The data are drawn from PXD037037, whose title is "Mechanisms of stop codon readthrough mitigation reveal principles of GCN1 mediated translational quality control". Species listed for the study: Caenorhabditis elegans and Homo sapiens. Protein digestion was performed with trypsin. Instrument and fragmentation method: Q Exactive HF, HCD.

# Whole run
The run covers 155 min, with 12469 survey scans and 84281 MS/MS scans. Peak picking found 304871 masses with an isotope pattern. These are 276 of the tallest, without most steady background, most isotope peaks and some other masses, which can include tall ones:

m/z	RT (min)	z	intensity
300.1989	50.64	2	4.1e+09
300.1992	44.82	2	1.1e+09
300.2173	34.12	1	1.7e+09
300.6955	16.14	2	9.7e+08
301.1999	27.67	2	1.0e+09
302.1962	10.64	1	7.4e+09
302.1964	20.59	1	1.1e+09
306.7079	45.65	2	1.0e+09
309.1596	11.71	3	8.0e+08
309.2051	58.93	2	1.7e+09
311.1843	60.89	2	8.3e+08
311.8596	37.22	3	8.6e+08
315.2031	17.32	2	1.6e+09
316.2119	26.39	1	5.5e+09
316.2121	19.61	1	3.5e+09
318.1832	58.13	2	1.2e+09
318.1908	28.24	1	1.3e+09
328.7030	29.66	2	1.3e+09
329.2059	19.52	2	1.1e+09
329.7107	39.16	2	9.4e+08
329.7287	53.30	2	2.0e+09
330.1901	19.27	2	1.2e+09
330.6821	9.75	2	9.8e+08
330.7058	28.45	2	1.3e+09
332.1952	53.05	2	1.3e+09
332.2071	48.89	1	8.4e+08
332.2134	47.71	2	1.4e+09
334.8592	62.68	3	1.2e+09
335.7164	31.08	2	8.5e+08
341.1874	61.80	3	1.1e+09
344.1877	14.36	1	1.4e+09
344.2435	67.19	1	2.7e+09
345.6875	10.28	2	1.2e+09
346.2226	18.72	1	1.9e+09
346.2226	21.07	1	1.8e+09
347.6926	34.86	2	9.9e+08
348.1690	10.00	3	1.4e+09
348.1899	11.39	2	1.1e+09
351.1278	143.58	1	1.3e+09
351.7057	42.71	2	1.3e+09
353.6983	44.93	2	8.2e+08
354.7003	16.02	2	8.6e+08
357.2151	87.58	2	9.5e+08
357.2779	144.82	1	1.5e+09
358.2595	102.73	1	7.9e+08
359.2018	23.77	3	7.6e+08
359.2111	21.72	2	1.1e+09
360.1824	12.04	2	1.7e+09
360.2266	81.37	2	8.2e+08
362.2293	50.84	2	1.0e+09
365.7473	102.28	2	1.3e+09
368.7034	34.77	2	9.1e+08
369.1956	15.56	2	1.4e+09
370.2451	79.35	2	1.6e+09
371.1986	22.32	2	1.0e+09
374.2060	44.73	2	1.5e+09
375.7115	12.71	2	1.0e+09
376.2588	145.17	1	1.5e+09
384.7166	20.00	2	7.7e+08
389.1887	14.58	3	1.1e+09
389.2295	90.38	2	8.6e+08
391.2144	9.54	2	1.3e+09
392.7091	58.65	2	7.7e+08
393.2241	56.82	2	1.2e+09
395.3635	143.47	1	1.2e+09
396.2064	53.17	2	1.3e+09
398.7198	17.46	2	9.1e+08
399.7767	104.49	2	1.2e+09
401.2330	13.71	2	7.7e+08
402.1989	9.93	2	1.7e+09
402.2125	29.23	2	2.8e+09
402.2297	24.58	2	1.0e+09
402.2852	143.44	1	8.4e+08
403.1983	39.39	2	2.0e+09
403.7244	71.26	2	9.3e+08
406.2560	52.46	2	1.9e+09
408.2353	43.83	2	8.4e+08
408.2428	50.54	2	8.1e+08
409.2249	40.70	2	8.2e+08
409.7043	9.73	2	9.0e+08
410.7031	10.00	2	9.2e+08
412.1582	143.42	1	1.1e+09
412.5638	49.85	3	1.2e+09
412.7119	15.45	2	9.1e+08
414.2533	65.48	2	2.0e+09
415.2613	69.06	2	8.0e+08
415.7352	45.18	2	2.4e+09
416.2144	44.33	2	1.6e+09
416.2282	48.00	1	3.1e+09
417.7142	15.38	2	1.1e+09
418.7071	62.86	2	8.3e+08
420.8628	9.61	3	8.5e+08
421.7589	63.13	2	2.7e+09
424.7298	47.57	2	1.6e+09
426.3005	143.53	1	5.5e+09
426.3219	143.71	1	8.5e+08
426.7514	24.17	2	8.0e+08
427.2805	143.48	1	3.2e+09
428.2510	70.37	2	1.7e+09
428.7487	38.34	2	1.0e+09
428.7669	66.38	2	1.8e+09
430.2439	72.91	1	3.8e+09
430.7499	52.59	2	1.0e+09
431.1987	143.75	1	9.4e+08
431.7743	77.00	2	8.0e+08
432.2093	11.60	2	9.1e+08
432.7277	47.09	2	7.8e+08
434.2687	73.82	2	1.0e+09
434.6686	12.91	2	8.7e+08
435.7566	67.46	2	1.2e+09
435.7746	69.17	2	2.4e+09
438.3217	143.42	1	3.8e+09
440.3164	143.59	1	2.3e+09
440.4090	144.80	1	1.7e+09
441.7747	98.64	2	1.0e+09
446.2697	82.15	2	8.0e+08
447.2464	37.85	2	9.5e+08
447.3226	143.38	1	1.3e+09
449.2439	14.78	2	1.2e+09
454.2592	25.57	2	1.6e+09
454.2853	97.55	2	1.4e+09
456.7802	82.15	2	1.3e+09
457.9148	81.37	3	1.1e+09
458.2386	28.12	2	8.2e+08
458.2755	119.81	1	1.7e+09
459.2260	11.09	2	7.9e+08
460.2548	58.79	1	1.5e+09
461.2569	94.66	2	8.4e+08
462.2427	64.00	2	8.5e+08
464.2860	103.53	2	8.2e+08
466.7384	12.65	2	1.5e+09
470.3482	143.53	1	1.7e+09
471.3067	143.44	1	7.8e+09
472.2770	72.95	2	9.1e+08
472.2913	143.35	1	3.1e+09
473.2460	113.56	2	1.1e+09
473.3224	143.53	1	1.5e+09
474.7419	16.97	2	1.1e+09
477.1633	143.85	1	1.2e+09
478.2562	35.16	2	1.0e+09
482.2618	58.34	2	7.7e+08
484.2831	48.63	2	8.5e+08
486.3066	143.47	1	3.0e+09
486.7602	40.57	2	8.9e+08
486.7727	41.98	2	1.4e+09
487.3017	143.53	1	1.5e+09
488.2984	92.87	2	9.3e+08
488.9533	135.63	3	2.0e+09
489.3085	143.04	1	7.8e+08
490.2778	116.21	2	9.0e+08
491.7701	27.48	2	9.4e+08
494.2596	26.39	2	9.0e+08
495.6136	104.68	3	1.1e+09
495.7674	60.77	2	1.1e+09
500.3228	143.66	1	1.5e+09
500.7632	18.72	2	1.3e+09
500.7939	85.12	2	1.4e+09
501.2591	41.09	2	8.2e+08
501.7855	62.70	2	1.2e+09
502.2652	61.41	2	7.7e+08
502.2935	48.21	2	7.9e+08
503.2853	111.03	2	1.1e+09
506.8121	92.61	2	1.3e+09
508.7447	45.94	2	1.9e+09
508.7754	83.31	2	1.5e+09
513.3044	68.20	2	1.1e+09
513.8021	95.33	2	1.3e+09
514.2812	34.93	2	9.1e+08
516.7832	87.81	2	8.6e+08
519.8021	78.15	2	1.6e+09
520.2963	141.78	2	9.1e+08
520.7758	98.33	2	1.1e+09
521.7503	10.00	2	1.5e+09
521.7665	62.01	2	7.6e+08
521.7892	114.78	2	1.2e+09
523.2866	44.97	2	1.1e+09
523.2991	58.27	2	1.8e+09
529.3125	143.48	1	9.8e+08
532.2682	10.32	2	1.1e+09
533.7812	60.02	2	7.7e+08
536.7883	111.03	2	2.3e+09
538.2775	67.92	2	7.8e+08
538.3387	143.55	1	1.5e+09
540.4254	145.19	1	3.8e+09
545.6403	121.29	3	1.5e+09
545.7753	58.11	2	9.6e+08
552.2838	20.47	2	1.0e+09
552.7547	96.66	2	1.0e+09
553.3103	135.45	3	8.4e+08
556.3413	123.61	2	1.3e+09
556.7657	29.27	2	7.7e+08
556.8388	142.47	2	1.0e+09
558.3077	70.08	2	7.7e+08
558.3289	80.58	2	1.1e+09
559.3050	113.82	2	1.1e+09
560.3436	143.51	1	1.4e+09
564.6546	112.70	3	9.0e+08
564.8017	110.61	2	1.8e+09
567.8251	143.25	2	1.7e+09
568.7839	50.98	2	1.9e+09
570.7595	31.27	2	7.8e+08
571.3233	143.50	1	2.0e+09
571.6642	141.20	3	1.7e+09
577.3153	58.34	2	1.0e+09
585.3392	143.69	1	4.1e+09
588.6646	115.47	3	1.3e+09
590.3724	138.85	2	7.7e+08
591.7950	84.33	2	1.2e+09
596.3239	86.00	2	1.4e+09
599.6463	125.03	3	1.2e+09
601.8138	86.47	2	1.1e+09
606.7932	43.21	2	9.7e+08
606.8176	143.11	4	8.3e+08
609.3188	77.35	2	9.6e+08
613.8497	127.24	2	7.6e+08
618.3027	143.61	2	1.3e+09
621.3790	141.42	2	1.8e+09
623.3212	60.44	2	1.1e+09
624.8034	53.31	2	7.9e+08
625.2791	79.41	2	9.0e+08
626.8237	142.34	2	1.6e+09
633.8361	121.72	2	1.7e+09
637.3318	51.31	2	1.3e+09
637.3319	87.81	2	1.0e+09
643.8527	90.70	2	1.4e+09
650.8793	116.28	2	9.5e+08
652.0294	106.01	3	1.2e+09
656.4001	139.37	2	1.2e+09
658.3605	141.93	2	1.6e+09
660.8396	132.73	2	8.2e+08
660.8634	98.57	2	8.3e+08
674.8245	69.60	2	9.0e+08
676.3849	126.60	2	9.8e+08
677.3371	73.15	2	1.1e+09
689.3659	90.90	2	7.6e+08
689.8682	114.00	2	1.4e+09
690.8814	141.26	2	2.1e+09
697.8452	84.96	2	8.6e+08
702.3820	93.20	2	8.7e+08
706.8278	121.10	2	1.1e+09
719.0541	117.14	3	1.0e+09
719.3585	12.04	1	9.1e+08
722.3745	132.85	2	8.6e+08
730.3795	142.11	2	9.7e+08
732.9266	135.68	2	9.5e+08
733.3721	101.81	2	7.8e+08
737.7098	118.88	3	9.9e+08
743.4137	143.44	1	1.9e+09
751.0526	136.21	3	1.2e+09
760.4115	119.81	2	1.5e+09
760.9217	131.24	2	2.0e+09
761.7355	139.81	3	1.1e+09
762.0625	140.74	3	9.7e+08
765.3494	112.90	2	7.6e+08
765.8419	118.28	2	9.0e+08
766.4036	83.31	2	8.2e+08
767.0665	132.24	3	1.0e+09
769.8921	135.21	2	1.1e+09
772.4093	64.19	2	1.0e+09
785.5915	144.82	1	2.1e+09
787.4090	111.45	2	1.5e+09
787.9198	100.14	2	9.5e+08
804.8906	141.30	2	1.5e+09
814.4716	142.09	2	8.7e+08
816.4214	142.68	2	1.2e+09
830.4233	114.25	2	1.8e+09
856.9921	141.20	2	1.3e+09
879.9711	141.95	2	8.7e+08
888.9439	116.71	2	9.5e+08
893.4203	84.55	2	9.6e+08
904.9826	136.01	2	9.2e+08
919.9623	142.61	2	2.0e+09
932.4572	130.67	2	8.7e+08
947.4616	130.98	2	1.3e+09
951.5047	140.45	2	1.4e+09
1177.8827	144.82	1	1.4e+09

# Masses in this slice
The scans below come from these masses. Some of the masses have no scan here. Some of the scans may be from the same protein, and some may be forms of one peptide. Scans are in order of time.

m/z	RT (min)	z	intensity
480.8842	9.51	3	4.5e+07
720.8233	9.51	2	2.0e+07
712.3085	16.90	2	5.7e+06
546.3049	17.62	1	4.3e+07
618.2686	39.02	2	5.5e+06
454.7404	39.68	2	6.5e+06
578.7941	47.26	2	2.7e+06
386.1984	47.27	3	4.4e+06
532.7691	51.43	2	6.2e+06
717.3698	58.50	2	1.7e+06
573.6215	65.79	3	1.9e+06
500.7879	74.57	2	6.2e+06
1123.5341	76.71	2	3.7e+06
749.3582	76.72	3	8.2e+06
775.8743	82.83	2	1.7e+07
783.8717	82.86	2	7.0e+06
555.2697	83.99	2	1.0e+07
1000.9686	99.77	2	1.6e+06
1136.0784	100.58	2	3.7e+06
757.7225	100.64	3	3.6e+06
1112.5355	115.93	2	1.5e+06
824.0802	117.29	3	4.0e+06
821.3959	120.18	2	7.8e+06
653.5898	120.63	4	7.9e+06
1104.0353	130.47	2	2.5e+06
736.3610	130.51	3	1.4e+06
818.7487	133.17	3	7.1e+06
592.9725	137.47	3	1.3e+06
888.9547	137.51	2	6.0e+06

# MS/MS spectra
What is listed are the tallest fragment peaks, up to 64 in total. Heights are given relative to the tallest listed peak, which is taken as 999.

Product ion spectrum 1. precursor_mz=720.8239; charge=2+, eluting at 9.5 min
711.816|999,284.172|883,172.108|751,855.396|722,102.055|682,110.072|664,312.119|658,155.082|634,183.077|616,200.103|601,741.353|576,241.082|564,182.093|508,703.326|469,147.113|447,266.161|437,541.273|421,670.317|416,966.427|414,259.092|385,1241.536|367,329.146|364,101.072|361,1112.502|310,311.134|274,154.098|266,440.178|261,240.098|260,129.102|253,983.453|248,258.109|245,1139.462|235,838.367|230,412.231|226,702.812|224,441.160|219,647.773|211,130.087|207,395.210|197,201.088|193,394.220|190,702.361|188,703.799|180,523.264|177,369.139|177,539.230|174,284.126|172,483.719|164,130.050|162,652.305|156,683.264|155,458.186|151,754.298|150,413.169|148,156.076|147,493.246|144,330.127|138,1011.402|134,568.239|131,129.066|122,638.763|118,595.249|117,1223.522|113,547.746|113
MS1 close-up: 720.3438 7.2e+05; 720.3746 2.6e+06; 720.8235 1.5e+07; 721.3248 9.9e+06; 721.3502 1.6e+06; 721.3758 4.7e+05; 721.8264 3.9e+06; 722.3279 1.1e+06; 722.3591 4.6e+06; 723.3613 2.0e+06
What each peak is: 101.072: a1, 102.055: E immonium, 110.072: H immonium, 129.102: y1-H2O, 130.087: y1-NH3, 147.113: y1, 172.108: a2, 182.093: b2-H2O, 183.077: b2-NH3, 200.103: b2, 201.088: internal-AE, 240.098: internal-EQ-H2O, 241.082: internal-EE-H2O, 258.109: internal-EQ, 259.092: internal-EE, 266.161: y2-H2O, 284.172: y2, 311.134: b3-H2O, 312.119: b3-NH3, 329.146: b3, 394.220: y3-H2O, 412.231: y3, 440.178: b4-H2O, 441.160: b4-NH3, 458.186: b4, 483.719: y8-NH3^2+, 523.264: y4-H2O, 541.273: y4, 547.746: y9-H2O^2+, 568.239: b5-H2O, 638.763: b11-H2O^2+, 647.773: b11^2+, 652.305: y5-H2O, 670.317: y5, 683.264: b6-NH3, 711.816: p-H2O^2+, 741.353: y6, 754.298: b7-NH3, 838.367: y7-NH3, 855.396: y7, 966.427: y8-NH3, 983.453: y8, 1011.402: b9-H2O, 1112.502: y9, 1139.462: b10-H2O, 1223.522: y10-H2O, 1241.536: y10
Peptide matches:
1. QAEEQNAEEQHK - confident

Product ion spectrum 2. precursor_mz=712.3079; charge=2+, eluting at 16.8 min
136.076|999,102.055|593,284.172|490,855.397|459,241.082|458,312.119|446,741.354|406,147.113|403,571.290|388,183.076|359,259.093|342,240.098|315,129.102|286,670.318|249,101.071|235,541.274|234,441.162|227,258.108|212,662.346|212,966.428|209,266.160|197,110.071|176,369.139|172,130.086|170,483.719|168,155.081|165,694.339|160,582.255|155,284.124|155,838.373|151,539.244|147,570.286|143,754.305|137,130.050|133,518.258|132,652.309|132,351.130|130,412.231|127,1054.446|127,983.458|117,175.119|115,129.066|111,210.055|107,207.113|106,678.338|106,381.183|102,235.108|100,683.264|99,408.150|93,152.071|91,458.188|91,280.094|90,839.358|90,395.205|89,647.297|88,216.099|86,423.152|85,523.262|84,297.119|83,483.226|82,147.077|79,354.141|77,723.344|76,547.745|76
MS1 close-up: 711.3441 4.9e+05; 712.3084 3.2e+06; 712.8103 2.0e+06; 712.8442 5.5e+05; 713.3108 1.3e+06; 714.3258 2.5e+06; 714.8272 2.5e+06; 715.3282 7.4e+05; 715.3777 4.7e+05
Compared with scan 1, this peptide measures about 17.03 Da lighter. The peaks in common include scan 1's y1, y2, y3, y4, y5, y6, y7 and y8. Moved by the same mass: that scan's b2 to 183.076, b3 to 312.119, b4 to 441.162.
What each peak is: 101.071: Q immonium, 102.055: E immonium, 110.071: H immonium, 129.102: y1-H2O, 130.086: y1-NH3, 147.113: y1, 155.081: a2, 183.076: b2, 240.098: internal-EQ-H2O, 241.082: internal-EE-H2O, 258.108: internal-EQ, 259.093: internal-EE, 266.160: y2-H2O, 284.124: a3, 284.172: y2, 312.119: b3, 395.205: y3-NH3, 412.231: y3, 423.152: b4-H2O, 441.162: b4, 458.188: internal-AEEQ, 483.226: y8-H2O^2+, 483.719: y8-NH3^2+, 523.262: y4-H2O, 541.274: y4, 547.745: y9-H2O^2+, 652.309: y5-H2O, 670.318: y5, 683.264: b6, 723.344: y6-H2O, 741.354: y6, 754.305: b7, 838.373: y7-NH3, 855.397: y7, 966.428: y8-NH3, 983.458: y8
Peptide matches:
1. [Gln->pyro-Glu]-QAEEQNAEEQHK - confident

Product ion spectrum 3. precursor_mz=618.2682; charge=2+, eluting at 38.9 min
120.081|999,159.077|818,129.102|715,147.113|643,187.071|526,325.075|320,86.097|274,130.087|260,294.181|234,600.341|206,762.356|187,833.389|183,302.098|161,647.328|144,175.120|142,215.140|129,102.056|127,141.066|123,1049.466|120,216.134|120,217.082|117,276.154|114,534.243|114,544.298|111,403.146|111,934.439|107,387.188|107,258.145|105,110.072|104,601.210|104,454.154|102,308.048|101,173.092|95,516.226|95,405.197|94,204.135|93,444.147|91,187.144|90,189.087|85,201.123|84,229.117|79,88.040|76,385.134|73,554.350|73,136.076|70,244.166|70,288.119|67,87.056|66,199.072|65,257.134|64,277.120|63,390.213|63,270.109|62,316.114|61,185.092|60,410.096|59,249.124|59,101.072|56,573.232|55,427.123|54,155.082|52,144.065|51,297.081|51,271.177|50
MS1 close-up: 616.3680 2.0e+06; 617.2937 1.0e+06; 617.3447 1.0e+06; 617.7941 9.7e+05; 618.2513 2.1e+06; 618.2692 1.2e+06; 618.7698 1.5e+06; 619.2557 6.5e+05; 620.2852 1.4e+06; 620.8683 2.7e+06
What each peak is: 86.097: L/I immonium, 88.040: a1, 102.056: E immonium, 129.102: y1-H2O, 130.087: y1-NH3, 147.113: y1, 155.082: internal-TA-H2O, 159.077: a2, 173.092: internal-TA, 187.071: b2, 189.087: internal-DT-CO, 199.072: internal-DT-H2O, 201.123: internal-DL-CO, 217.082: internal-DT, 229.117: internal-DL, 258.145: y2-H2O, 270.109: internal-ADT-H2O, 276.154: y2, 288.119: internal-ADT, 302.098: b3, 385.134: b4-H2O, 387.188: y3-H2O, 403.146: b4, 405.197: y3, 516.226: y4-H2O, 534.243: y4, 647.328: y5, 762.356: y6, 833.389: y7, 934.439: y8, 1049.466: y9
Peptide matches:
1. DADTADLEEEK - confident

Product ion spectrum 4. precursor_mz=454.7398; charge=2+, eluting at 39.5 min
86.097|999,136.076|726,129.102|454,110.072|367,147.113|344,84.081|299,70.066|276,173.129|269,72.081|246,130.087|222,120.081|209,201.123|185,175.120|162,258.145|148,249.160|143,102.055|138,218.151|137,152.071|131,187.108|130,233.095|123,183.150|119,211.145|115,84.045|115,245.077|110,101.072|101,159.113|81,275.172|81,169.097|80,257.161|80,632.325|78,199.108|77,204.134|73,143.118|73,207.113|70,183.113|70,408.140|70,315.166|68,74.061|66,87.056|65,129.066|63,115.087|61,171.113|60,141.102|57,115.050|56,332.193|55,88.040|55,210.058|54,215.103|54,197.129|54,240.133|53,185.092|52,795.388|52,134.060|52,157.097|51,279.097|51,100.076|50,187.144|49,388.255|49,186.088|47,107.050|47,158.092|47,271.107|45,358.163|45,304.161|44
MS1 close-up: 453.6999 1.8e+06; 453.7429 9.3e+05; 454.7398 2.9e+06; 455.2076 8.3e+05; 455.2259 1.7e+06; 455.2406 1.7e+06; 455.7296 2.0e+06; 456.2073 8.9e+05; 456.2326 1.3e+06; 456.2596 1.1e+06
What each peak is: no assignments
Peptide matches: unknown

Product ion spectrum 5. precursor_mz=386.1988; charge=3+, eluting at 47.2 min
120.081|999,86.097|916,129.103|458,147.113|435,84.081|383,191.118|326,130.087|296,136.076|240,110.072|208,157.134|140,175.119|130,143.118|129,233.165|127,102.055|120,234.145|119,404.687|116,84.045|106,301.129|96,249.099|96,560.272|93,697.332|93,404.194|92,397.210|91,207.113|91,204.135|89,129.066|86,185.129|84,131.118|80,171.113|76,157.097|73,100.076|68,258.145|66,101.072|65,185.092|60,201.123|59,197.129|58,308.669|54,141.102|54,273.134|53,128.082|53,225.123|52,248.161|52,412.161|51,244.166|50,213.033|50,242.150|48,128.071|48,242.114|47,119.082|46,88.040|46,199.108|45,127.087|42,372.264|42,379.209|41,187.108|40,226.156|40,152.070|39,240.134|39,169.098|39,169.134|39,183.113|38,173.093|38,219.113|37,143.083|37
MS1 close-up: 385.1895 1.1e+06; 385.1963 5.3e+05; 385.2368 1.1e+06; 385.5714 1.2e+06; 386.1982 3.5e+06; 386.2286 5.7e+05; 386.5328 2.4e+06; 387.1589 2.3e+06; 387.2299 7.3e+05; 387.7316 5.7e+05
What each peak is: 84.045: Q-NH3 immonium, 84.081: K-NH3 immonium, 86.097: L/I immonium, 101.072: Q immonium, 110.072: H immonium, 120.081: F immonium, 129.103: y1-H2O, 130.087: y1-NH3, 136.076: Y immonium, 147.113: y1, 191.118: a2, 199.108: y3^2+, 219.113: b2, 234.145: y2, 242.150: internal-IQ, 273.134: internal-HY-CO, 301.129: internal-HY, 379.209: internal-IQH, 397.210: y3, 404.194: y6-H2O^2+, 404.687: y6-NH3^2+, 560.272: y4, 697.332: y5
Peptide matches:
1. AFIQHYYSK - confident

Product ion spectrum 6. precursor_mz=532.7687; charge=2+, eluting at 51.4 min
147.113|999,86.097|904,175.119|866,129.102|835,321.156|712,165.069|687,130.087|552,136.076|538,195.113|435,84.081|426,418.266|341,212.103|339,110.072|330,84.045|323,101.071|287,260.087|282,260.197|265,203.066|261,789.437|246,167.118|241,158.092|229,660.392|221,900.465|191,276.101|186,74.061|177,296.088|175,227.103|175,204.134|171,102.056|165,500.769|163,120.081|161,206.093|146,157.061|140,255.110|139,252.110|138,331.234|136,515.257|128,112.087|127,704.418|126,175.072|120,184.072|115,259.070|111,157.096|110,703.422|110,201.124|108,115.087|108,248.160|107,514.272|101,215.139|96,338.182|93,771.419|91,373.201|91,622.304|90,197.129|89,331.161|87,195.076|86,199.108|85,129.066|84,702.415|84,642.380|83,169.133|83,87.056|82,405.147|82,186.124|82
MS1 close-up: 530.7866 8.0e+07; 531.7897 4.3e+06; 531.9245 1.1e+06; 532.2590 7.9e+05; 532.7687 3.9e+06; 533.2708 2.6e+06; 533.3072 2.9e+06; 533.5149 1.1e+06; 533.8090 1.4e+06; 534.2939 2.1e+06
What each peak is: 84.045: E-H2O immonium, 84.081: K-NH3 immonium, 86.097: L/I immonium, 101.071: Q immonium, 102.056: E immonium, 129.102: y1-H2O, 130.087: y1-NH3, 147.113: y1, 201.124: y4-NH3^2+, 212.103: b2-CH4SO, 260.197: y2, 276.101: b2, 331.234: y3, 405.147: b3, 418.266: y4, 500.769: p-CH4SO^2+, 642.380: y6-H2O, 660.392: y6, 771.419: y7-H2O, 789.437: y7, 900.465: y8-NH3
Peptide matches:
1. M[Oxidation]QEELSALK - confident

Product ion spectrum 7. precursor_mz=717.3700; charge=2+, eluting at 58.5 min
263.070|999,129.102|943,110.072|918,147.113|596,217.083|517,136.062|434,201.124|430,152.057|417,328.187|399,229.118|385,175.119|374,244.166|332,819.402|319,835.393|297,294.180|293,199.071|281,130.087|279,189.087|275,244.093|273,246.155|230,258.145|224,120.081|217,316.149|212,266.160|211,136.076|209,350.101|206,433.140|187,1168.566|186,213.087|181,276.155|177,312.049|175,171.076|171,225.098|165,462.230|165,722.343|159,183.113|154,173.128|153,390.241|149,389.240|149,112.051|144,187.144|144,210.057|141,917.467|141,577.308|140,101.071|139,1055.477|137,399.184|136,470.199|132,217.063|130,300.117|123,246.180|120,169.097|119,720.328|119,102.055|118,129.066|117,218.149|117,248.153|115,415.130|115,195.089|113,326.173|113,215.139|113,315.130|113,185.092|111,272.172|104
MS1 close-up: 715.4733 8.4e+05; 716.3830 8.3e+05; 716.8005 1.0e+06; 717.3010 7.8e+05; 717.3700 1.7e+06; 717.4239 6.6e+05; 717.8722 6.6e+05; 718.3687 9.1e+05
What each peak is: 102.055: E immonium, 110.072: H immonium, 120.081: F immonium, 129.102: y1-H2O, 130.087: y1-NH3, 147.113: y1, 248.153: b2-H2O, 266.160: b2, 294.180: y2, 1055.477: y9, 1168.566: y10
Peptide matches:
1. HKLDITSTEDFK - fairly confident

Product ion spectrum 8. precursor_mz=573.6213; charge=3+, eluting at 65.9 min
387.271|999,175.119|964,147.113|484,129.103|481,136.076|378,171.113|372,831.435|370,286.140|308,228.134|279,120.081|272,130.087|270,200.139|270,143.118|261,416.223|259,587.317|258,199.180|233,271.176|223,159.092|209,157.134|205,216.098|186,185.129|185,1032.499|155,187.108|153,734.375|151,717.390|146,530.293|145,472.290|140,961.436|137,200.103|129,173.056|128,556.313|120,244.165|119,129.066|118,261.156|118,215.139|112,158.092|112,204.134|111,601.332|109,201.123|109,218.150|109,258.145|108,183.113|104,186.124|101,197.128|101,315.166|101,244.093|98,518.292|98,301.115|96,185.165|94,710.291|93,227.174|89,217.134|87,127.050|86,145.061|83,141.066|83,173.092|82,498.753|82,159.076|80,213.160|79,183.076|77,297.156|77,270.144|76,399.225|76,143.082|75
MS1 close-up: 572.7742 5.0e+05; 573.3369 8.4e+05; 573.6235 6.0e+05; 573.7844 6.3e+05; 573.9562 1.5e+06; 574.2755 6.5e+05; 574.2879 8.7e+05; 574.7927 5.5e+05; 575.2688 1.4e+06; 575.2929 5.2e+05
What each peak is: 120.081: F immonium, 129.103: y1-H2O, 130.087: y1-NH3, 145.061: a2, 147.113: y1, 173.056: b2, 186.124: y2-H2O, 187.108: y2-NH3, 204.134: y2, 261.156: y3, 301.115: b3, 315.166: y6-NH3^2+, 518.292: y5, 717.390: y7
Peptide matches:
1. GDQAAQFGNLAQAK[Carboxymethyl]GGK - doubtful

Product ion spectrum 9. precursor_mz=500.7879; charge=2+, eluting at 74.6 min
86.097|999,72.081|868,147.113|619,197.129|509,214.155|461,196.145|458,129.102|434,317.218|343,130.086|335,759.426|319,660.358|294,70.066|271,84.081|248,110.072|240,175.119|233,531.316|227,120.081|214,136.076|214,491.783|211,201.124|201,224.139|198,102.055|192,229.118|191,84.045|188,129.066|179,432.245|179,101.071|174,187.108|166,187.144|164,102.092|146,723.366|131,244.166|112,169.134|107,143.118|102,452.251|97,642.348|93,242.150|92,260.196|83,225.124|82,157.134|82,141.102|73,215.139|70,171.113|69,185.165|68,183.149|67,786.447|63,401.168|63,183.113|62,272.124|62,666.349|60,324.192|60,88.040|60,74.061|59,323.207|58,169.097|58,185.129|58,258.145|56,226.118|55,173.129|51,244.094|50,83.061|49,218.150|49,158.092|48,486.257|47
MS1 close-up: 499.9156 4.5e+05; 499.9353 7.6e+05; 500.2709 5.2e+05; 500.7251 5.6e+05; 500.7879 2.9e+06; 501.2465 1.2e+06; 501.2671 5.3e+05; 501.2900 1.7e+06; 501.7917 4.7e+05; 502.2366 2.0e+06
What each peak is: 72.081: V immonium, 84.045: E-H2O immonium, 84.081: K-NH3 immonium, 86.097: L/I immonium, 88.040: D immonium, 101.071: a1, 102.055: E immonium, 129.102: y1-H2O, 130.086: y1-NH3, 143.118: internal-GI-CO, 147.113: y1, 171.113: internal-GI, 201.124: internal-VE-CO, 214.155: a2, 224.139: b2-H2O, 225.124: b2-NH3, 229.118: internal-VE, 242.150: b2, 260.196: y2, 272.124: internal-VDG, 317.218: y3, 323.207: b3-H2O, 324.192: b3-NH3, 401.168: internal-EVDG, 432.245: y4, 452.251: b4-H2O, 491.783: p-H2O^2+, 531.316: y5, 642.348: y6-H2O, 660.358: y6, 666.349: b6-H2O, 723.366: b7-H2O, 759.426: y7
Peptide matches:
1. QIVEVDGIK - confident

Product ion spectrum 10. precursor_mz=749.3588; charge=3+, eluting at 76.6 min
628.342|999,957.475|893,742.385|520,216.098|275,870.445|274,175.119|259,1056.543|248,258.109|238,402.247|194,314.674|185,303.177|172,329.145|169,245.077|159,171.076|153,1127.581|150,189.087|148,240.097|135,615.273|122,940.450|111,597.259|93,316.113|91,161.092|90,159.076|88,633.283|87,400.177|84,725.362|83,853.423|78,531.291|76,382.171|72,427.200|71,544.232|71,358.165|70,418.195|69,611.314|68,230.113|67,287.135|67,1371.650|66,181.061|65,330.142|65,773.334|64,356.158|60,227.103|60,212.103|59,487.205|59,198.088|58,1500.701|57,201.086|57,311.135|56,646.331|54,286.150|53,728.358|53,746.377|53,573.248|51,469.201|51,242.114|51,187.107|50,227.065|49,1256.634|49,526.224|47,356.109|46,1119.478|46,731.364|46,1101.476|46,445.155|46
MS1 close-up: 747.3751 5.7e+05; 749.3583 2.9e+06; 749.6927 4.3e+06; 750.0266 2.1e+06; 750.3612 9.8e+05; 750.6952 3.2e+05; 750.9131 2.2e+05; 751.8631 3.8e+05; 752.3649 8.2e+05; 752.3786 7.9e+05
What each peak is: 159.076: internal-SA, 161.092: a2, 171.076: b2-H2O, 175.119: y1, 187.107: internal-VS, 189.087: b2, 198.088: internal-SQ-H2O, 201.086: internal-EA, 212.103: internal-NP, 216.098: internal-SQ, 227.065: internal-ED-H2O, 227.103: internal-PE, 230.113: internal-SAA, 245.077: internal-ED, 258.109: b3-H2O, 286.150: y2-NH3, 287.135: internal-AASG, 303.177: y2, 314.674: y5^2+, 316.113: internal-DEA, 329.145: b4-H2O, 330.142: internal-SQN, 402.247: y3, 418.195: b5, 445.155: internal-EDEA, 469.201: internal-QNPE, 487.205: internal-IEDE, 531.291: y4, 544.232: b7-H2O, 611.314: y5-NH3, 615.273: b8-H2O, 628.342: y5, 633.283: b8, 725.362: y6-NH3, 728.358: b9-H2O, 742.385: y6, 853.423: y7-NH3, 870.445: y7, 940.450: y8-NH3, 957.475: y8, 1056.543: y9, 1101.476: b12-H2O, 1119.478: b12, 1127.581: y10, 1256.634: y11, 1371.650: y12, 1500.701: y13
Peptide matches:
1. STSAASGAIEDEAVSQNPEVQR - confident

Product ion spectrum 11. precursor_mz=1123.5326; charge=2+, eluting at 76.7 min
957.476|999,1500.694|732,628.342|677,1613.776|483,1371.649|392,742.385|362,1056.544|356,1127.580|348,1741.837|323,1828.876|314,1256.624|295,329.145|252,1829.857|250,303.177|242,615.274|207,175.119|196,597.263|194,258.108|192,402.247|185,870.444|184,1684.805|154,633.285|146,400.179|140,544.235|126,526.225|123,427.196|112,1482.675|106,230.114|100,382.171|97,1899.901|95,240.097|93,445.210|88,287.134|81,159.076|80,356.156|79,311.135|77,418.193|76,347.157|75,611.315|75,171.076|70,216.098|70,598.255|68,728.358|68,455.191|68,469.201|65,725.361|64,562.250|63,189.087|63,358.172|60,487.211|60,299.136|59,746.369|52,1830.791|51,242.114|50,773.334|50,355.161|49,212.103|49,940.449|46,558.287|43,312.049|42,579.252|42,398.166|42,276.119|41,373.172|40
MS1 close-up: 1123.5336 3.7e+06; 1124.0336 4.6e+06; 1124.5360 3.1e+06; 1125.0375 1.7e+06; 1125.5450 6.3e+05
The same neutral mass as scan 10, at another charge and at about the same time. Shared peaks include that scan's y6, y7, y8, y9, y10, y11, y12 and y13.
What each peak is: 159.076: internal-SA, 171.076: b2-H2O, 175.119: y1, 189.087: b2, 212.103: internal-NP, 216.098: internal-SQ, 230.114: internal-SAA, 258.108: b3-H2O, 276.119: b3, 287.134: internal-AASG, 303.177: y2, 329.145: b4-H2O, 347.157: b4, 400.179: b5-H2O, 402.247: y3, 418.193: b5, 427.196: internal-SQNP, 487.211: b6-H2O, 544.235: b7-H2O, 562.250: b7, 611.315: y5-NH3, 615.274: b8-H2O, 628.342: y5, 633.285: b8, 725.361: y6-NH3, 728.358: b9-H2O, 742.385: y6, 746.369: b9, 870.444: y7, 940.449: y8-NH3, 957.476: y8, 1056.544: y9, 1127.580: y10, 1256.624: y11, 1371.649: y12, 1482.675: y13-H2O, 1500.694: y13, 1613.776: y14, 1684.805: y15, 1741.837: y16, 1828.876: y17, 1899.901: y18
Peptide matches:
1. STSAASGAIEDEAVSQNPEVQR - confident

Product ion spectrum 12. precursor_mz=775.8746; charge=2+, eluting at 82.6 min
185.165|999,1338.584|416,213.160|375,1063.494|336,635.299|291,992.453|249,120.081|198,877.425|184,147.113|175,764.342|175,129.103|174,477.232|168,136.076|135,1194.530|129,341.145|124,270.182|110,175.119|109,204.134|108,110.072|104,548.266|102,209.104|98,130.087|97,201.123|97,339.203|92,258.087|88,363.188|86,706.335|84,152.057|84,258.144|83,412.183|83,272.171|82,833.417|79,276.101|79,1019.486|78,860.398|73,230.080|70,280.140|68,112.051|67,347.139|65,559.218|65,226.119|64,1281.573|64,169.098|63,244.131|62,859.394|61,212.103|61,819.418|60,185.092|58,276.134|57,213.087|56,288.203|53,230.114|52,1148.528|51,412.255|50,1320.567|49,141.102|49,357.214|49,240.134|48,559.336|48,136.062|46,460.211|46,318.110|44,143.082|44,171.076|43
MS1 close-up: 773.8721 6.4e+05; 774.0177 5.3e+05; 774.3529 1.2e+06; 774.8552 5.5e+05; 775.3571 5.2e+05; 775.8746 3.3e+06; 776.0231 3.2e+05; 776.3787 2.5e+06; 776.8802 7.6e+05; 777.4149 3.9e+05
What each peak is: 129.103: y1-H2O, 130.087: y1-NH3, 147.113: y1, 185.165: a2, 213.160: b2, 226.119: internal-VGS-H2O, 244.131: internal-VGS, 258.144: y2-H2O, 270.182: b3, 276.101: internal-GSM, 318.110: internal-MAD, 339.203: b4-H2O, 347.139: internal-GSMA, 357.214: b4, 363.188: y3, 477.232: y4, 548.266: y5, 635.299: y6, 764.342: y7, 860.398: y8-NH3, 877.425: y8, 992.453: y9, 1063.494: y10, 1194.530: y11, 1281.573: y12, 1320.567: y13-H2O, 1338.584: y13
Peptide matches:
1. LVGSMADLESANSEK - confident

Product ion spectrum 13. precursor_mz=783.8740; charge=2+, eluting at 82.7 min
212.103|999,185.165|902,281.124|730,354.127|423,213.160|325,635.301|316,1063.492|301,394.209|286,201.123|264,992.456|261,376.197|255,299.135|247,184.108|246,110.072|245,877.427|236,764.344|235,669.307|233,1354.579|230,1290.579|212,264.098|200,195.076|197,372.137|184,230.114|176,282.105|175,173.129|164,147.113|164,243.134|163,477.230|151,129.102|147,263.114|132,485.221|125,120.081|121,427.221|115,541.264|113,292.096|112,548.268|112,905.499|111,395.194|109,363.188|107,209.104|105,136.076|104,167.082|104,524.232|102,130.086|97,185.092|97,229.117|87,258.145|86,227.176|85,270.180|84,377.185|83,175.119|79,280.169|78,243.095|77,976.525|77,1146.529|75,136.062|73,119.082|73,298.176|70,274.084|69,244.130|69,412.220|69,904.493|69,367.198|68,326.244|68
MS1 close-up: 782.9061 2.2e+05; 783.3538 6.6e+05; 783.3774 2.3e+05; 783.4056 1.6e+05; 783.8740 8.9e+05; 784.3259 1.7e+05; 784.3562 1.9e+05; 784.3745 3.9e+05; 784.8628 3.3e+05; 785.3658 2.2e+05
Against scan 12, the neutral mass is about 16.00 Da heavier. Recurring here: that scan's y3, y4, y5, y6, y7, y8, y9 and y10. Shifted by that mass: that scan's y13 to 1354.579.
What each peak is: 129.102: y1-H2O, 130.086: y1-NH3, 147.113: y1, 185.165: a2, 213.160: b2, 244.130: internal-VGS, 258.145: y2-H2O, 270.180: b3, 274.084: internal-GSM[Oxidation]-H2O, 292.096: internal-GSM[Oxidation], 363.188: y3, 477.230: y4, 548.268: y5, 635.301: y6, 764.344: y7, 877.427: y8, 992.456: y9, 1063.492: y10, 1146.529: y11-CH4SO, 1290.579: y13-CH4SO, 1354.579: y13
Peptide matches:
1. LVGSM[Oxidation]ADLESANSEK - confident

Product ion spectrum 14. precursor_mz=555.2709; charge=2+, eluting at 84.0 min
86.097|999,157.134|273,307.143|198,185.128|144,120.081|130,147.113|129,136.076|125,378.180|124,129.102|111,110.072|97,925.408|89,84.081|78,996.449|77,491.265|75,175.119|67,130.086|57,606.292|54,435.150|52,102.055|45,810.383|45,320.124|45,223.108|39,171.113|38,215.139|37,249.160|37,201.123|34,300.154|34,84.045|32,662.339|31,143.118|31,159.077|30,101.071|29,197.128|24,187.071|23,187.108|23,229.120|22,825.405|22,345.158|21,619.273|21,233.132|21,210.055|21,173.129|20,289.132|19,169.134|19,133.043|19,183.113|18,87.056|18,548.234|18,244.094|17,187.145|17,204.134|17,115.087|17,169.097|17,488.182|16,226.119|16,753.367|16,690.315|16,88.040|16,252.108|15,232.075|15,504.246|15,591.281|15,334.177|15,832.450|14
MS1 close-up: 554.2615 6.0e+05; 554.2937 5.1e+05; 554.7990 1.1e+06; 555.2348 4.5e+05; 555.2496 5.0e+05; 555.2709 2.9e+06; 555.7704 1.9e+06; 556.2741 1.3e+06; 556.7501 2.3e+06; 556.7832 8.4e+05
What each peak is: 84.081: K-NH3 immonium, 86.097: L/I immonium, 88.040: D immonium, 120.081: F immonium, 129.102: y1-H2O, 130.086: y1-NH3, 133.043: C(cam) immonium, 147.113: y1, 157.134: a2, 159.077: internal-AD-CO, 185.128: b2, 187.071: internal-AD, 201.123: internal-DL-CO, 229.120: internal-DL, 232.075: internal-AC[Carbamidomethyl], 244.094: internal-ADG, 289.132: y2-H2O, 300.154: b3, 307.143: y2, 320.124: internal-DGF, 345.158: internal-LAC[Carbamidomethyl], 378.180: y3, 435.150: internal-DGFD, 491.265: y4, 504.246: b5, 591.281: a6, 606.292: y5, 619.273: b6, 753.367: y6, 810.383: y7, 925.408: y8, 996.449: y9
Peptide matches:
1. IADGFDLAC[Carbamidomethyl]K - confident

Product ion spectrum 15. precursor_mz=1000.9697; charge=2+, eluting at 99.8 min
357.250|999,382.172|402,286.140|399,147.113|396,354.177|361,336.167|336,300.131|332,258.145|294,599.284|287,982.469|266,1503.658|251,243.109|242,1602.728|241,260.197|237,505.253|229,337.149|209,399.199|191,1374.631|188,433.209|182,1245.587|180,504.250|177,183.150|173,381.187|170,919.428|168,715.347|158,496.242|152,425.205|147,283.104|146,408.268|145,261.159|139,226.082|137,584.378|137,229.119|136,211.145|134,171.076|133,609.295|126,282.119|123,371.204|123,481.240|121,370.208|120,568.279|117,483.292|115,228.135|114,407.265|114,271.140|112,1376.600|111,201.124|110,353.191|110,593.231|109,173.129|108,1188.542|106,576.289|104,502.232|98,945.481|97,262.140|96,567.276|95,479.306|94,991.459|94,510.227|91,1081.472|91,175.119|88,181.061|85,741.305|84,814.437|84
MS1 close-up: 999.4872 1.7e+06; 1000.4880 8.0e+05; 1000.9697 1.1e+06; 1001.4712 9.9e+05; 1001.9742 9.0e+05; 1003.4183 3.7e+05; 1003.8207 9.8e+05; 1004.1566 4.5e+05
What each peak is: 147.113: y1, 183.150: internal-IP-CO, 201.124: internal-VE-CO, 211.145: internal-IP, 226.082: b2-NH3, 228.135: internal-NI, 229.119: internal-VE, 243.109: b2, 260.197: y2, 271.140: internal-NGV, 282.119: b3-H2O, 283.104: b3-NH3, 300.131: b3, 357.250: y3, 370.208: internal-NGVV, 371.204: a4, 381.187: b4-H2O, 382.172: b4-NH3, 399.199: b4, 481.240: b5-NH3, 584.378: y5, 609.295: b6-H2O, 814.437: y7, 945.481: y8, 1188.542: y10, 1245.587: y11, 1374.631: y12, 1503.658: y13, 1602.728: y14
Peptide matches:
1. QNGVVEEGNEMDDNIPLK - confident

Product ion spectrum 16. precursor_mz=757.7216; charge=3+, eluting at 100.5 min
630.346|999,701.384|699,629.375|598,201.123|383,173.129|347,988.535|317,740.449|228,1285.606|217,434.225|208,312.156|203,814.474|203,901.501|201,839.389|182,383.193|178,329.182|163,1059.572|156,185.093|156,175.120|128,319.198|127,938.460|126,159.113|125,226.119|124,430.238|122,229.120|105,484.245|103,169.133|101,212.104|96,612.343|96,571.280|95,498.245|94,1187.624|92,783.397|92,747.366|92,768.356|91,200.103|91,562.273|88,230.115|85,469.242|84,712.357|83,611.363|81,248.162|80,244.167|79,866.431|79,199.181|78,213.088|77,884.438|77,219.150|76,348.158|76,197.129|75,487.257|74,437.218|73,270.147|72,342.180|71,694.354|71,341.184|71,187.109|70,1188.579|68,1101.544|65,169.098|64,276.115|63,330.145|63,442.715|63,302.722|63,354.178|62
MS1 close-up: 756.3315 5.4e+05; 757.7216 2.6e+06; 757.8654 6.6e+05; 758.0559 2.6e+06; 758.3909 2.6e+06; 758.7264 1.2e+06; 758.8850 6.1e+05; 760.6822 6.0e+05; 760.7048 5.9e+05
What each peak is: 169.098: internal-AP, 169.133: internal-PV-CO, 173.129: a2, 197.129: internal-PV, 200.103: internal-GAA, 201.123: b2, 212.104: internal-GPG, 226.119: internal-PGA, 230.115: internal-QT, 248.162: y2, 312.156: b3-NH3, 319.198: y3, 329.182: b3, 383.193: internal-APVD, 430.238: b4, 434.225: y4, 469.242: b5-H2O, 484.245: internal-PVDAT, 487.257: b5, 612.343: y6-H2O, 630.346: y6, 694.354: y15^2+, 701.384: y7, 712.357: b8, 783.397: b9, 814.474: y8, 866.431: b10-H2O, 884.438: b10, 901.501: y9, 988.535: y10, 1059.572: y11, 1187.624: y13
Peptide matches:
1. SLQTGPGAATEAGAASSLAPVDATK - confident

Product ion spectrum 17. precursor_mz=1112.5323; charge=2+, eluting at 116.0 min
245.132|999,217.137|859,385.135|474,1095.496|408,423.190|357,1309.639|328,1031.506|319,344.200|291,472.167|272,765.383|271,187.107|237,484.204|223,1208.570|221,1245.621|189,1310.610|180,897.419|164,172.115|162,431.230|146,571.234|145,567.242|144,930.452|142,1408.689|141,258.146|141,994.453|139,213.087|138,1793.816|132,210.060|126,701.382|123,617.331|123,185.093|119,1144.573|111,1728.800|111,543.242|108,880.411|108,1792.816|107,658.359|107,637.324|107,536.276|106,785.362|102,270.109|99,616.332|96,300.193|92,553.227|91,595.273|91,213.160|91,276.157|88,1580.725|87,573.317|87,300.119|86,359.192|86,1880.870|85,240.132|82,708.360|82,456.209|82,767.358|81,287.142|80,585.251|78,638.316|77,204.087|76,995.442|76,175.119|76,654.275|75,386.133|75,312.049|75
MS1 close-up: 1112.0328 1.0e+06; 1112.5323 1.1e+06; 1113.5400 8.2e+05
What each peak is: 185.093: internal-SP, 187.107: internal-VS, 213.087: internal-PD, 213.160: internal-LV, 217.137: a2, 245.132: b2, 258.146: y2-H2O, 270.109: internal-PDG, 276.157: y2, 300.119: internal-SPD, 300.193: internal-LVS, 344.200: b3, 359.192: y3-CH4SO, 385.135: internal-PDGD, 423.190: y3, 431.230: b4, 484.204: internal-PDGDV, 536.276: y4, 585.251: internal-PDGDVT, 637.324: y5, 701.382: y7-CH4SO, 708.360: y6, 765.383: y7, 880.411: y8, 930.452: y9-CH4SO, 994.453: y9, 1031.506: y10-CH4SO, 1095.496: y10, 1208.570: y11, 1309.639: y12, 1408.689: y13, 1580.725: y15, 1792.816: y17, 1793.816: y17 isotope
Peptide matches:
1. MLVSPDGDVTITNDGATIM[Oxidation]EK isolated at M+1 - confident

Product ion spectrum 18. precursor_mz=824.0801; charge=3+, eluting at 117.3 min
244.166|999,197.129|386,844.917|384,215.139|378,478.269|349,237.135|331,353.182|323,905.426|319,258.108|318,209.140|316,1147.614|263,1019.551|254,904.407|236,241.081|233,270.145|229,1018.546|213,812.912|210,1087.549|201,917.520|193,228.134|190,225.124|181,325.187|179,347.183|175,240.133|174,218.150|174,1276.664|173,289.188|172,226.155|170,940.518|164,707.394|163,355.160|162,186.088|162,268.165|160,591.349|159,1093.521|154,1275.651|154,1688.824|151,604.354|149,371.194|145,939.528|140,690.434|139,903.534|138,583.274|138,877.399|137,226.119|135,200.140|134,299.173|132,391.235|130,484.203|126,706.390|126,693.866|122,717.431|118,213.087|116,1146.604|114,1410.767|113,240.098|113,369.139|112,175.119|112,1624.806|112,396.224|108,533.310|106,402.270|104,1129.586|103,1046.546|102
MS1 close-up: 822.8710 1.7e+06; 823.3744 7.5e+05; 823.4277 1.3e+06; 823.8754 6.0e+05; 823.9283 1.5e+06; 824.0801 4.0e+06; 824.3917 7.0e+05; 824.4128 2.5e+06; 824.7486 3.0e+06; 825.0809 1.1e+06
What each peak is: 200.140: y2-H2O, 218.150: y2, 268.165: b3, 289.188: y3, 325.187: internal-PVQ, 396.224: b4, 402.270: y4, 533.310: y5, 583.274: internal-PVQEE, 604.354: y6, 717.431: y7, 812.912: y16-CH4SO^2+, 844.917: y16^2+, 877.399: b16^2+, 917.520: y9, 1046.546: y10, 1093.521: y20-NH3^2+, 1129.586: y11-H2O, 1147.614: y11, 1688.824: y16
Peptide matches:
1. APVQEEKPPAEM[Oxidation]TEAEIAMLAAK - confident

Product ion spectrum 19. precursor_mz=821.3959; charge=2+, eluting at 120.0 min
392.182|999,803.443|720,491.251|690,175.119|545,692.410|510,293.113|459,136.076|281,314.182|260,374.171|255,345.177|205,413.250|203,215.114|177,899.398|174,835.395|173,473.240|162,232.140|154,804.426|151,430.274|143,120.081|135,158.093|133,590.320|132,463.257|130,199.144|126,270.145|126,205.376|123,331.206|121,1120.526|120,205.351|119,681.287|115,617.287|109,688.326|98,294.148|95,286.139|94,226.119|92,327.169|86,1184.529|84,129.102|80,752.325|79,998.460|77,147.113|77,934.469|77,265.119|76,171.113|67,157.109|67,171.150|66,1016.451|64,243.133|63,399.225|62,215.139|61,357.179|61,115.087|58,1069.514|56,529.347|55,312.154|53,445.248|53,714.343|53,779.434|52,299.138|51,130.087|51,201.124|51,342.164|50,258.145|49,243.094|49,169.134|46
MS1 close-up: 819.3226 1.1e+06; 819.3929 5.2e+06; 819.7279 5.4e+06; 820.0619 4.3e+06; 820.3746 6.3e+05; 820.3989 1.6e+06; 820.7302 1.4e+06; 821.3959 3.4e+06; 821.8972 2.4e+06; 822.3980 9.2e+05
What each peak is: 120.081: F immonium, 129.102: y1-H2O, 130.087: y1-NH3, 147.113: y1, 270.145: b3-H2O, 294.148: y2, 327.169: b4-H2O, 345.177: b4, 617.287: y6-CH4SO, 681.287: y6, 688.326: y7-CH4SO, 752.325: y7, 835.395: y8-CH4SO, 899.398: y8, 934.469: y9-CH4SO, 998.460: y9, 1120.526: y11-CH4SO, 1184.529: y11
Peptide matches:
1. SSLGIDAVFAGTNDM[Oxidation]K - fairly confident

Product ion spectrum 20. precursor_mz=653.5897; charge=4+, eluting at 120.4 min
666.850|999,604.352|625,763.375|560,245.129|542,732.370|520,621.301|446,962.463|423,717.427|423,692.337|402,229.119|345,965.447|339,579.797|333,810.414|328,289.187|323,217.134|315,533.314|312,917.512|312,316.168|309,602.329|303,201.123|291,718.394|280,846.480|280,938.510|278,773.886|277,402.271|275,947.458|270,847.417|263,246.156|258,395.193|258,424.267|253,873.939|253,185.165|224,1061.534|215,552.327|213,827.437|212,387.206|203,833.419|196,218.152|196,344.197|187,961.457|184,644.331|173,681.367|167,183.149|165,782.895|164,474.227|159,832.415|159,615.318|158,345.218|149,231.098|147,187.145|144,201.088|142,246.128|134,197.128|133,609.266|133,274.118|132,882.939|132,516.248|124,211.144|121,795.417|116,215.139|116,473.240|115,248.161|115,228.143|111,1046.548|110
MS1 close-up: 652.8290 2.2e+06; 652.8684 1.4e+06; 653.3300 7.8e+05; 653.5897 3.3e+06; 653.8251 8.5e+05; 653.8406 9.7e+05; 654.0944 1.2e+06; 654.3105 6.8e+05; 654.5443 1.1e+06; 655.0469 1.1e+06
What each peak is: 197.128: internal-PV, 201.088: internal-AE, 201.123: y2-NH3, 218.152: y2, 228.143: b2, 231.098: internal-TE, 289.187: y3, 316.168: internal-IAM, 387.206: internal-AMLA, 395.193: internal-PPAE, 402.271: y4, 424.267: b4, 533.314: y5, 552.327: b5, 602.329: b11^2+, 604.352: y6, 666.850: b12^2+, 681.367: b6, 717.427: y7, 732.370: b13^2+, 773.886: b14-H2O^2+, 782.895: b14^2+, 810.414: b7, 846.480: y8, 847.417: b15^2+, 873.939: b16-H2O^2+, 882.939: b16^2+, 917.512: y9, 938.510: b8, 947.458: b17^2+, 1046.548: y10
Peptide matches:
1. RAPVQEEKPPAEMTEAEIAMLAAK isolated at M+1 - confident

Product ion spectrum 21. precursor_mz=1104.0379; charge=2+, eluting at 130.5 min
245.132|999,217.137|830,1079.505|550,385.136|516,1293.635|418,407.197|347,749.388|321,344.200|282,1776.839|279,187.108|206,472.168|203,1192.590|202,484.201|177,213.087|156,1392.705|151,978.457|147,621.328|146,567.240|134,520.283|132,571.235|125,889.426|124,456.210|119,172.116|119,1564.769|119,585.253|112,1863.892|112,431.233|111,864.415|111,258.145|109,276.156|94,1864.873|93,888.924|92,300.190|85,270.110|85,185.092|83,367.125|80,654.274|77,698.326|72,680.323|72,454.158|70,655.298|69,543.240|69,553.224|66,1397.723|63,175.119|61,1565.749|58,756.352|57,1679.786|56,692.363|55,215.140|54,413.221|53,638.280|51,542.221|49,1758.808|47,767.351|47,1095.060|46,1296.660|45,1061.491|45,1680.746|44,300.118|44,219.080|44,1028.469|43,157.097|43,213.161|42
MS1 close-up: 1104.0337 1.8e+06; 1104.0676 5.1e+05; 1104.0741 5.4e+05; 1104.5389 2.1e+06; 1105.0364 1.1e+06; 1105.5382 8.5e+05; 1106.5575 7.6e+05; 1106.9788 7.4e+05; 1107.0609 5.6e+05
What each peak is: 157.097: internal-SP-CO, 185.092: internal-SP, 187.108: internal-VS, 213.087: internal-PD, 213.161: internal-LV, 215.140: internal-TI, 217.137: a2, 245.132: b2, 258.145: y2-H2O, 270.110: internal-PDG, 276.156: y2, 300.118: internal-SPD, 300.190: internal-LVS, 344.200: b3, 385.136: internal-PDGD, 407.197: y3, 413.221: b4-H2O, 431.233: b4, 484.201: internal-PDGDV, 520.283: y4, 585.253: internal-PDGDVT, 621.328: y5, 692.363: y6, 749.388: y7, 864.415: y8, 888.924: y17^2+, 889.426: y17^2+ isotope, 978.457: y9, 1061.491: y10-H2O, 1079.505: y10, 1192.590: y11, 1293.635: y12, 1392.705: y13, 1679.786: y16, 1776.839: y17
Peptide matches:
1. MLVSPDGDVTITNDGATIMEK - confident

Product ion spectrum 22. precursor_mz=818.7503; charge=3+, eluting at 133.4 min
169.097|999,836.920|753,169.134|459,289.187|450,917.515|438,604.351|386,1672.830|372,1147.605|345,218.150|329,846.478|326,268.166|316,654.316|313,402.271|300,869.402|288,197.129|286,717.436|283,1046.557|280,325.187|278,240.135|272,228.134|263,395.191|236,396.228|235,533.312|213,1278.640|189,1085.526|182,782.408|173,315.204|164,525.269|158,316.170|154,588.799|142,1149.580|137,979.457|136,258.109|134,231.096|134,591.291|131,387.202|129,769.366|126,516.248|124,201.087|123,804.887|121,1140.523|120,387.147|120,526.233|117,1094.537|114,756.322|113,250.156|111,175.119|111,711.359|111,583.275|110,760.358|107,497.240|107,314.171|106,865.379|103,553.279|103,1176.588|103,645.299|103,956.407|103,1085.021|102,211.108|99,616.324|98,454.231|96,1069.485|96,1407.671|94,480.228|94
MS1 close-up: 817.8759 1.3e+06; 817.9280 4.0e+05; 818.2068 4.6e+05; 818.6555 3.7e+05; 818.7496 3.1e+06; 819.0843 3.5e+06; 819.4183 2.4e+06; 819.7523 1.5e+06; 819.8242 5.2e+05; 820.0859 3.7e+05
Compared with scan 18, the neutral mass is about 15.99 Da lighter. The peaks in common include that scan's y3, y4, y5, y6, y7, y9, y10 and y11. Moved by the same mass, divided by the ion's charge: that scan's b16^2+ to 869.402, y16 to 1672.830, y16^2+ to 836.920.
What each peak is: 169.097: b2, 169.134: internal-PV-CO, 197.129: internal-PV, 201.087: internal-AE, 218.150: y2, 228.134: internal-VQ, 231.096: internal-TE, 250.156: b3-H2O, 258.109: internal-QE, 268.166: b3, 289.187: y3, 314.171: internal-AEI, 316.170: internal-IAM, 325.187: internal-PVQ, 395.191: internal-PPAE, 396.228: b4, 402.271: y4, 454.231: internal-PVQE, 525.269: b5, 526.233: internal-PPAEM, 533.312: y5, 583.275: internal-PVQEE, 588.799: b11^2+, 604.351: y6, 654.316: b6, 717.436: y7, 760.358: b14-H2O^2+, 769.366: b14^2+, 782.408: b7, 804.887: b15^2+, 836.920: y16^2+, 846.478: y8, 869.402: b16^2+, 917.515: y9, 1046.557: y10, 1085.526: y20-NH3^2+, 1147.605: y11, 1176.588: b11, 1278.640: y12, 1672.830: y16
Peptide matches:
1. APVQEEKPPAEMTEAEIAMLAAK - confident

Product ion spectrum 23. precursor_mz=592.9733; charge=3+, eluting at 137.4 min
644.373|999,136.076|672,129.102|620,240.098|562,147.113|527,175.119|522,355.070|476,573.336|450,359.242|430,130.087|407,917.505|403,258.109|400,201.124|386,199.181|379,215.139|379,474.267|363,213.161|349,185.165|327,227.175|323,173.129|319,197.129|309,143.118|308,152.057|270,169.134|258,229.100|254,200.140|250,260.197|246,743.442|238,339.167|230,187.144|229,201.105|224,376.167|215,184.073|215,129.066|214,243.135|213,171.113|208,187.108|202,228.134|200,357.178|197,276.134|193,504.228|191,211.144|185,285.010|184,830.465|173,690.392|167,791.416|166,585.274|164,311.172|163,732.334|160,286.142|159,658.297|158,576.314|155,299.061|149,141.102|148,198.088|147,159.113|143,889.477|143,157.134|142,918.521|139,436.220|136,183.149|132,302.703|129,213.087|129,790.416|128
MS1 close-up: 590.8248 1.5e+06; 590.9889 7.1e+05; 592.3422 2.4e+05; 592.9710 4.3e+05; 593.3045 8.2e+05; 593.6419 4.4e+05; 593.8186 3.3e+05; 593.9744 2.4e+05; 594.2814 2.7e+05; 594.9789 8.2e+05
What each peak is: 175.119: y1, 240.098: b2-H2O, 258.109: b2, 286.142: internal-AVD, 339.167: b3-H2O, 357.178: b3, 359.242: y3, 376.167: internal-PMF, 436.220: b4-H2O, 474.267: y4, 504.228: internal-PMFQ, 573.336: y5, 585.274: b5, 644.373: y6, 732.334: b6, 743.442: y7, 917.505: y9
Peptide matches:
1. EQVPMFQSSVAVDLAR - confident

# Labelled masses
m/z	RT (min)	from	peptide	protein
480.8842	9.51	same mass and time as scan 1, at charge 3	QAEEQNAEEQHK	Si:ch211-1a19.3 (O18092)
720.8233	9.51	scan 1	QAEEQNAEEQHK	Si:ch211-1a19.3 (O18092)
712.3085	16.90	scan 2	[Gln->pyro-Glu]-QAEEQNAEEQHK	Si:ch211-1a19.3 (O18092)
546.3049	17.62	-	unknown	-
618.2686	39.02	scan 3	DADTADLEEEK	mct-4
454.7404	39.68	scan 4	unknown	-
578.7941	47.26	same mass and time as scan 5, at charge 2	AFIQHYYSK	ran-4
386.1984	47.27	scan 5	AFIQHYYSK	ran-4
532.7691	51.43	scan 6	M[Oxidation]QEELSALK	Si:ch211-1a19.3 (O18092)
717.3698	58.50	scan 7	HKLDITSTEDFK	cct-5
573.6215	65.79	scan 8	GDQAAQFGNLAQAK[Carboxymethyl]GGK (only a guess)	mup-2, if the peptide is right
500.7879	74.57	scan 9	QIVEVDGIK	pgl-3
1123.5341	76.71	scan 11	STSAASGAIEDEAVSQNPEVQR	mct-4
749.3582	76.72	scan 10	STSAASGAIEDEAVSQNPEVQR	mct-4
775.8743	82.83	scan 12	LVGSMADLESANSEK	Si:ch211-1a19.3 (O18092)
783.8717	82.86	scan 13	LVGSM[Oxidation]ADLESANSEK	Si:ch211-1a19.3 (O18092)
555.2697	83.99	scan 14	IADGFDLAC[Carbamidomethyl]K	cct-5
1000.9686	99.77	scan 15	QNGVVEEGNEMDDNIPLK	mct-4
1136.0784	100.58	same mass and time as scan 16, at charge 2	SLQTGPGAATEAGAASSLAPVDATK	C25A8.2
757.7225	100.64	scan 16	SLQTGPGAATEAGAASSLAPVDATK	C25A8.2
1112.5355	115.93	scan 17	MLVSPDGDVTITNDGATIM[Oxidation]EK isolated at M+1	cct-5
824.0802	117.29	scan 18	APVQEEKPPAEM[Oxidation]TEAEIAMLAAK	mup-2
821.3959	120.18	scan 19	SSLGIDAVFAGTNDM[Oxidation]K	cct-5
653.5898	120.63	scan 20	RAPVQEEKPPAEMTEAEIAMLAAK isolated at M+1	mup-2
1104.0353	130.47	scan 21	MLVSPDGDVTITNDGATIMEK	cct-5
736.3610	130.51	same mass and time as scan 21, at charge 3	MLVSPDGDVTITNDGATIMEK	cct-5
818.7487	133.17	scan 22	APVQEEKPPAEMTEAEIAMLAAK	mup-2
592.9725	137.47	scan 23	EQVPMFQSSVAVDLAR	T26C12.1
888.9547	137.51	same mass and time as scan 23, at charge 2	EQVPMFQSSVAVDLAR	T26C12.1

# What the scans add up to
- Scans 1, 2, 6, 12 and 13: 3 peptides of Si:ch211-1a19.3 (CELE_T20F10.2, O18092). These scans cover residues 71-85, 130-138 and 199-210 of its 282 residues.
- Scans 3, 10, 11 and 15: 3 peptides of Major facilitator superfamily (MFS) profile domain-containing protein (mct-4, H2L0E5). These scans cover residues 238-259, 640-650 and 655-672 of its 677 residues.
- Scans 7, 14, 17, 19 and 21: 4 peptides of T-complex protein 1 subunit epsilon (cct-5, P47209). These scans cover residues 61-81, 134-143, 263-274 and 486-501 of its 542 residues.
- Scans 18, 20 and 22: 2 peptides of Troponin T (mup-2, Q27371). These scans cover residues 48-71 of its 405 residues. Scan 8 may belong here too.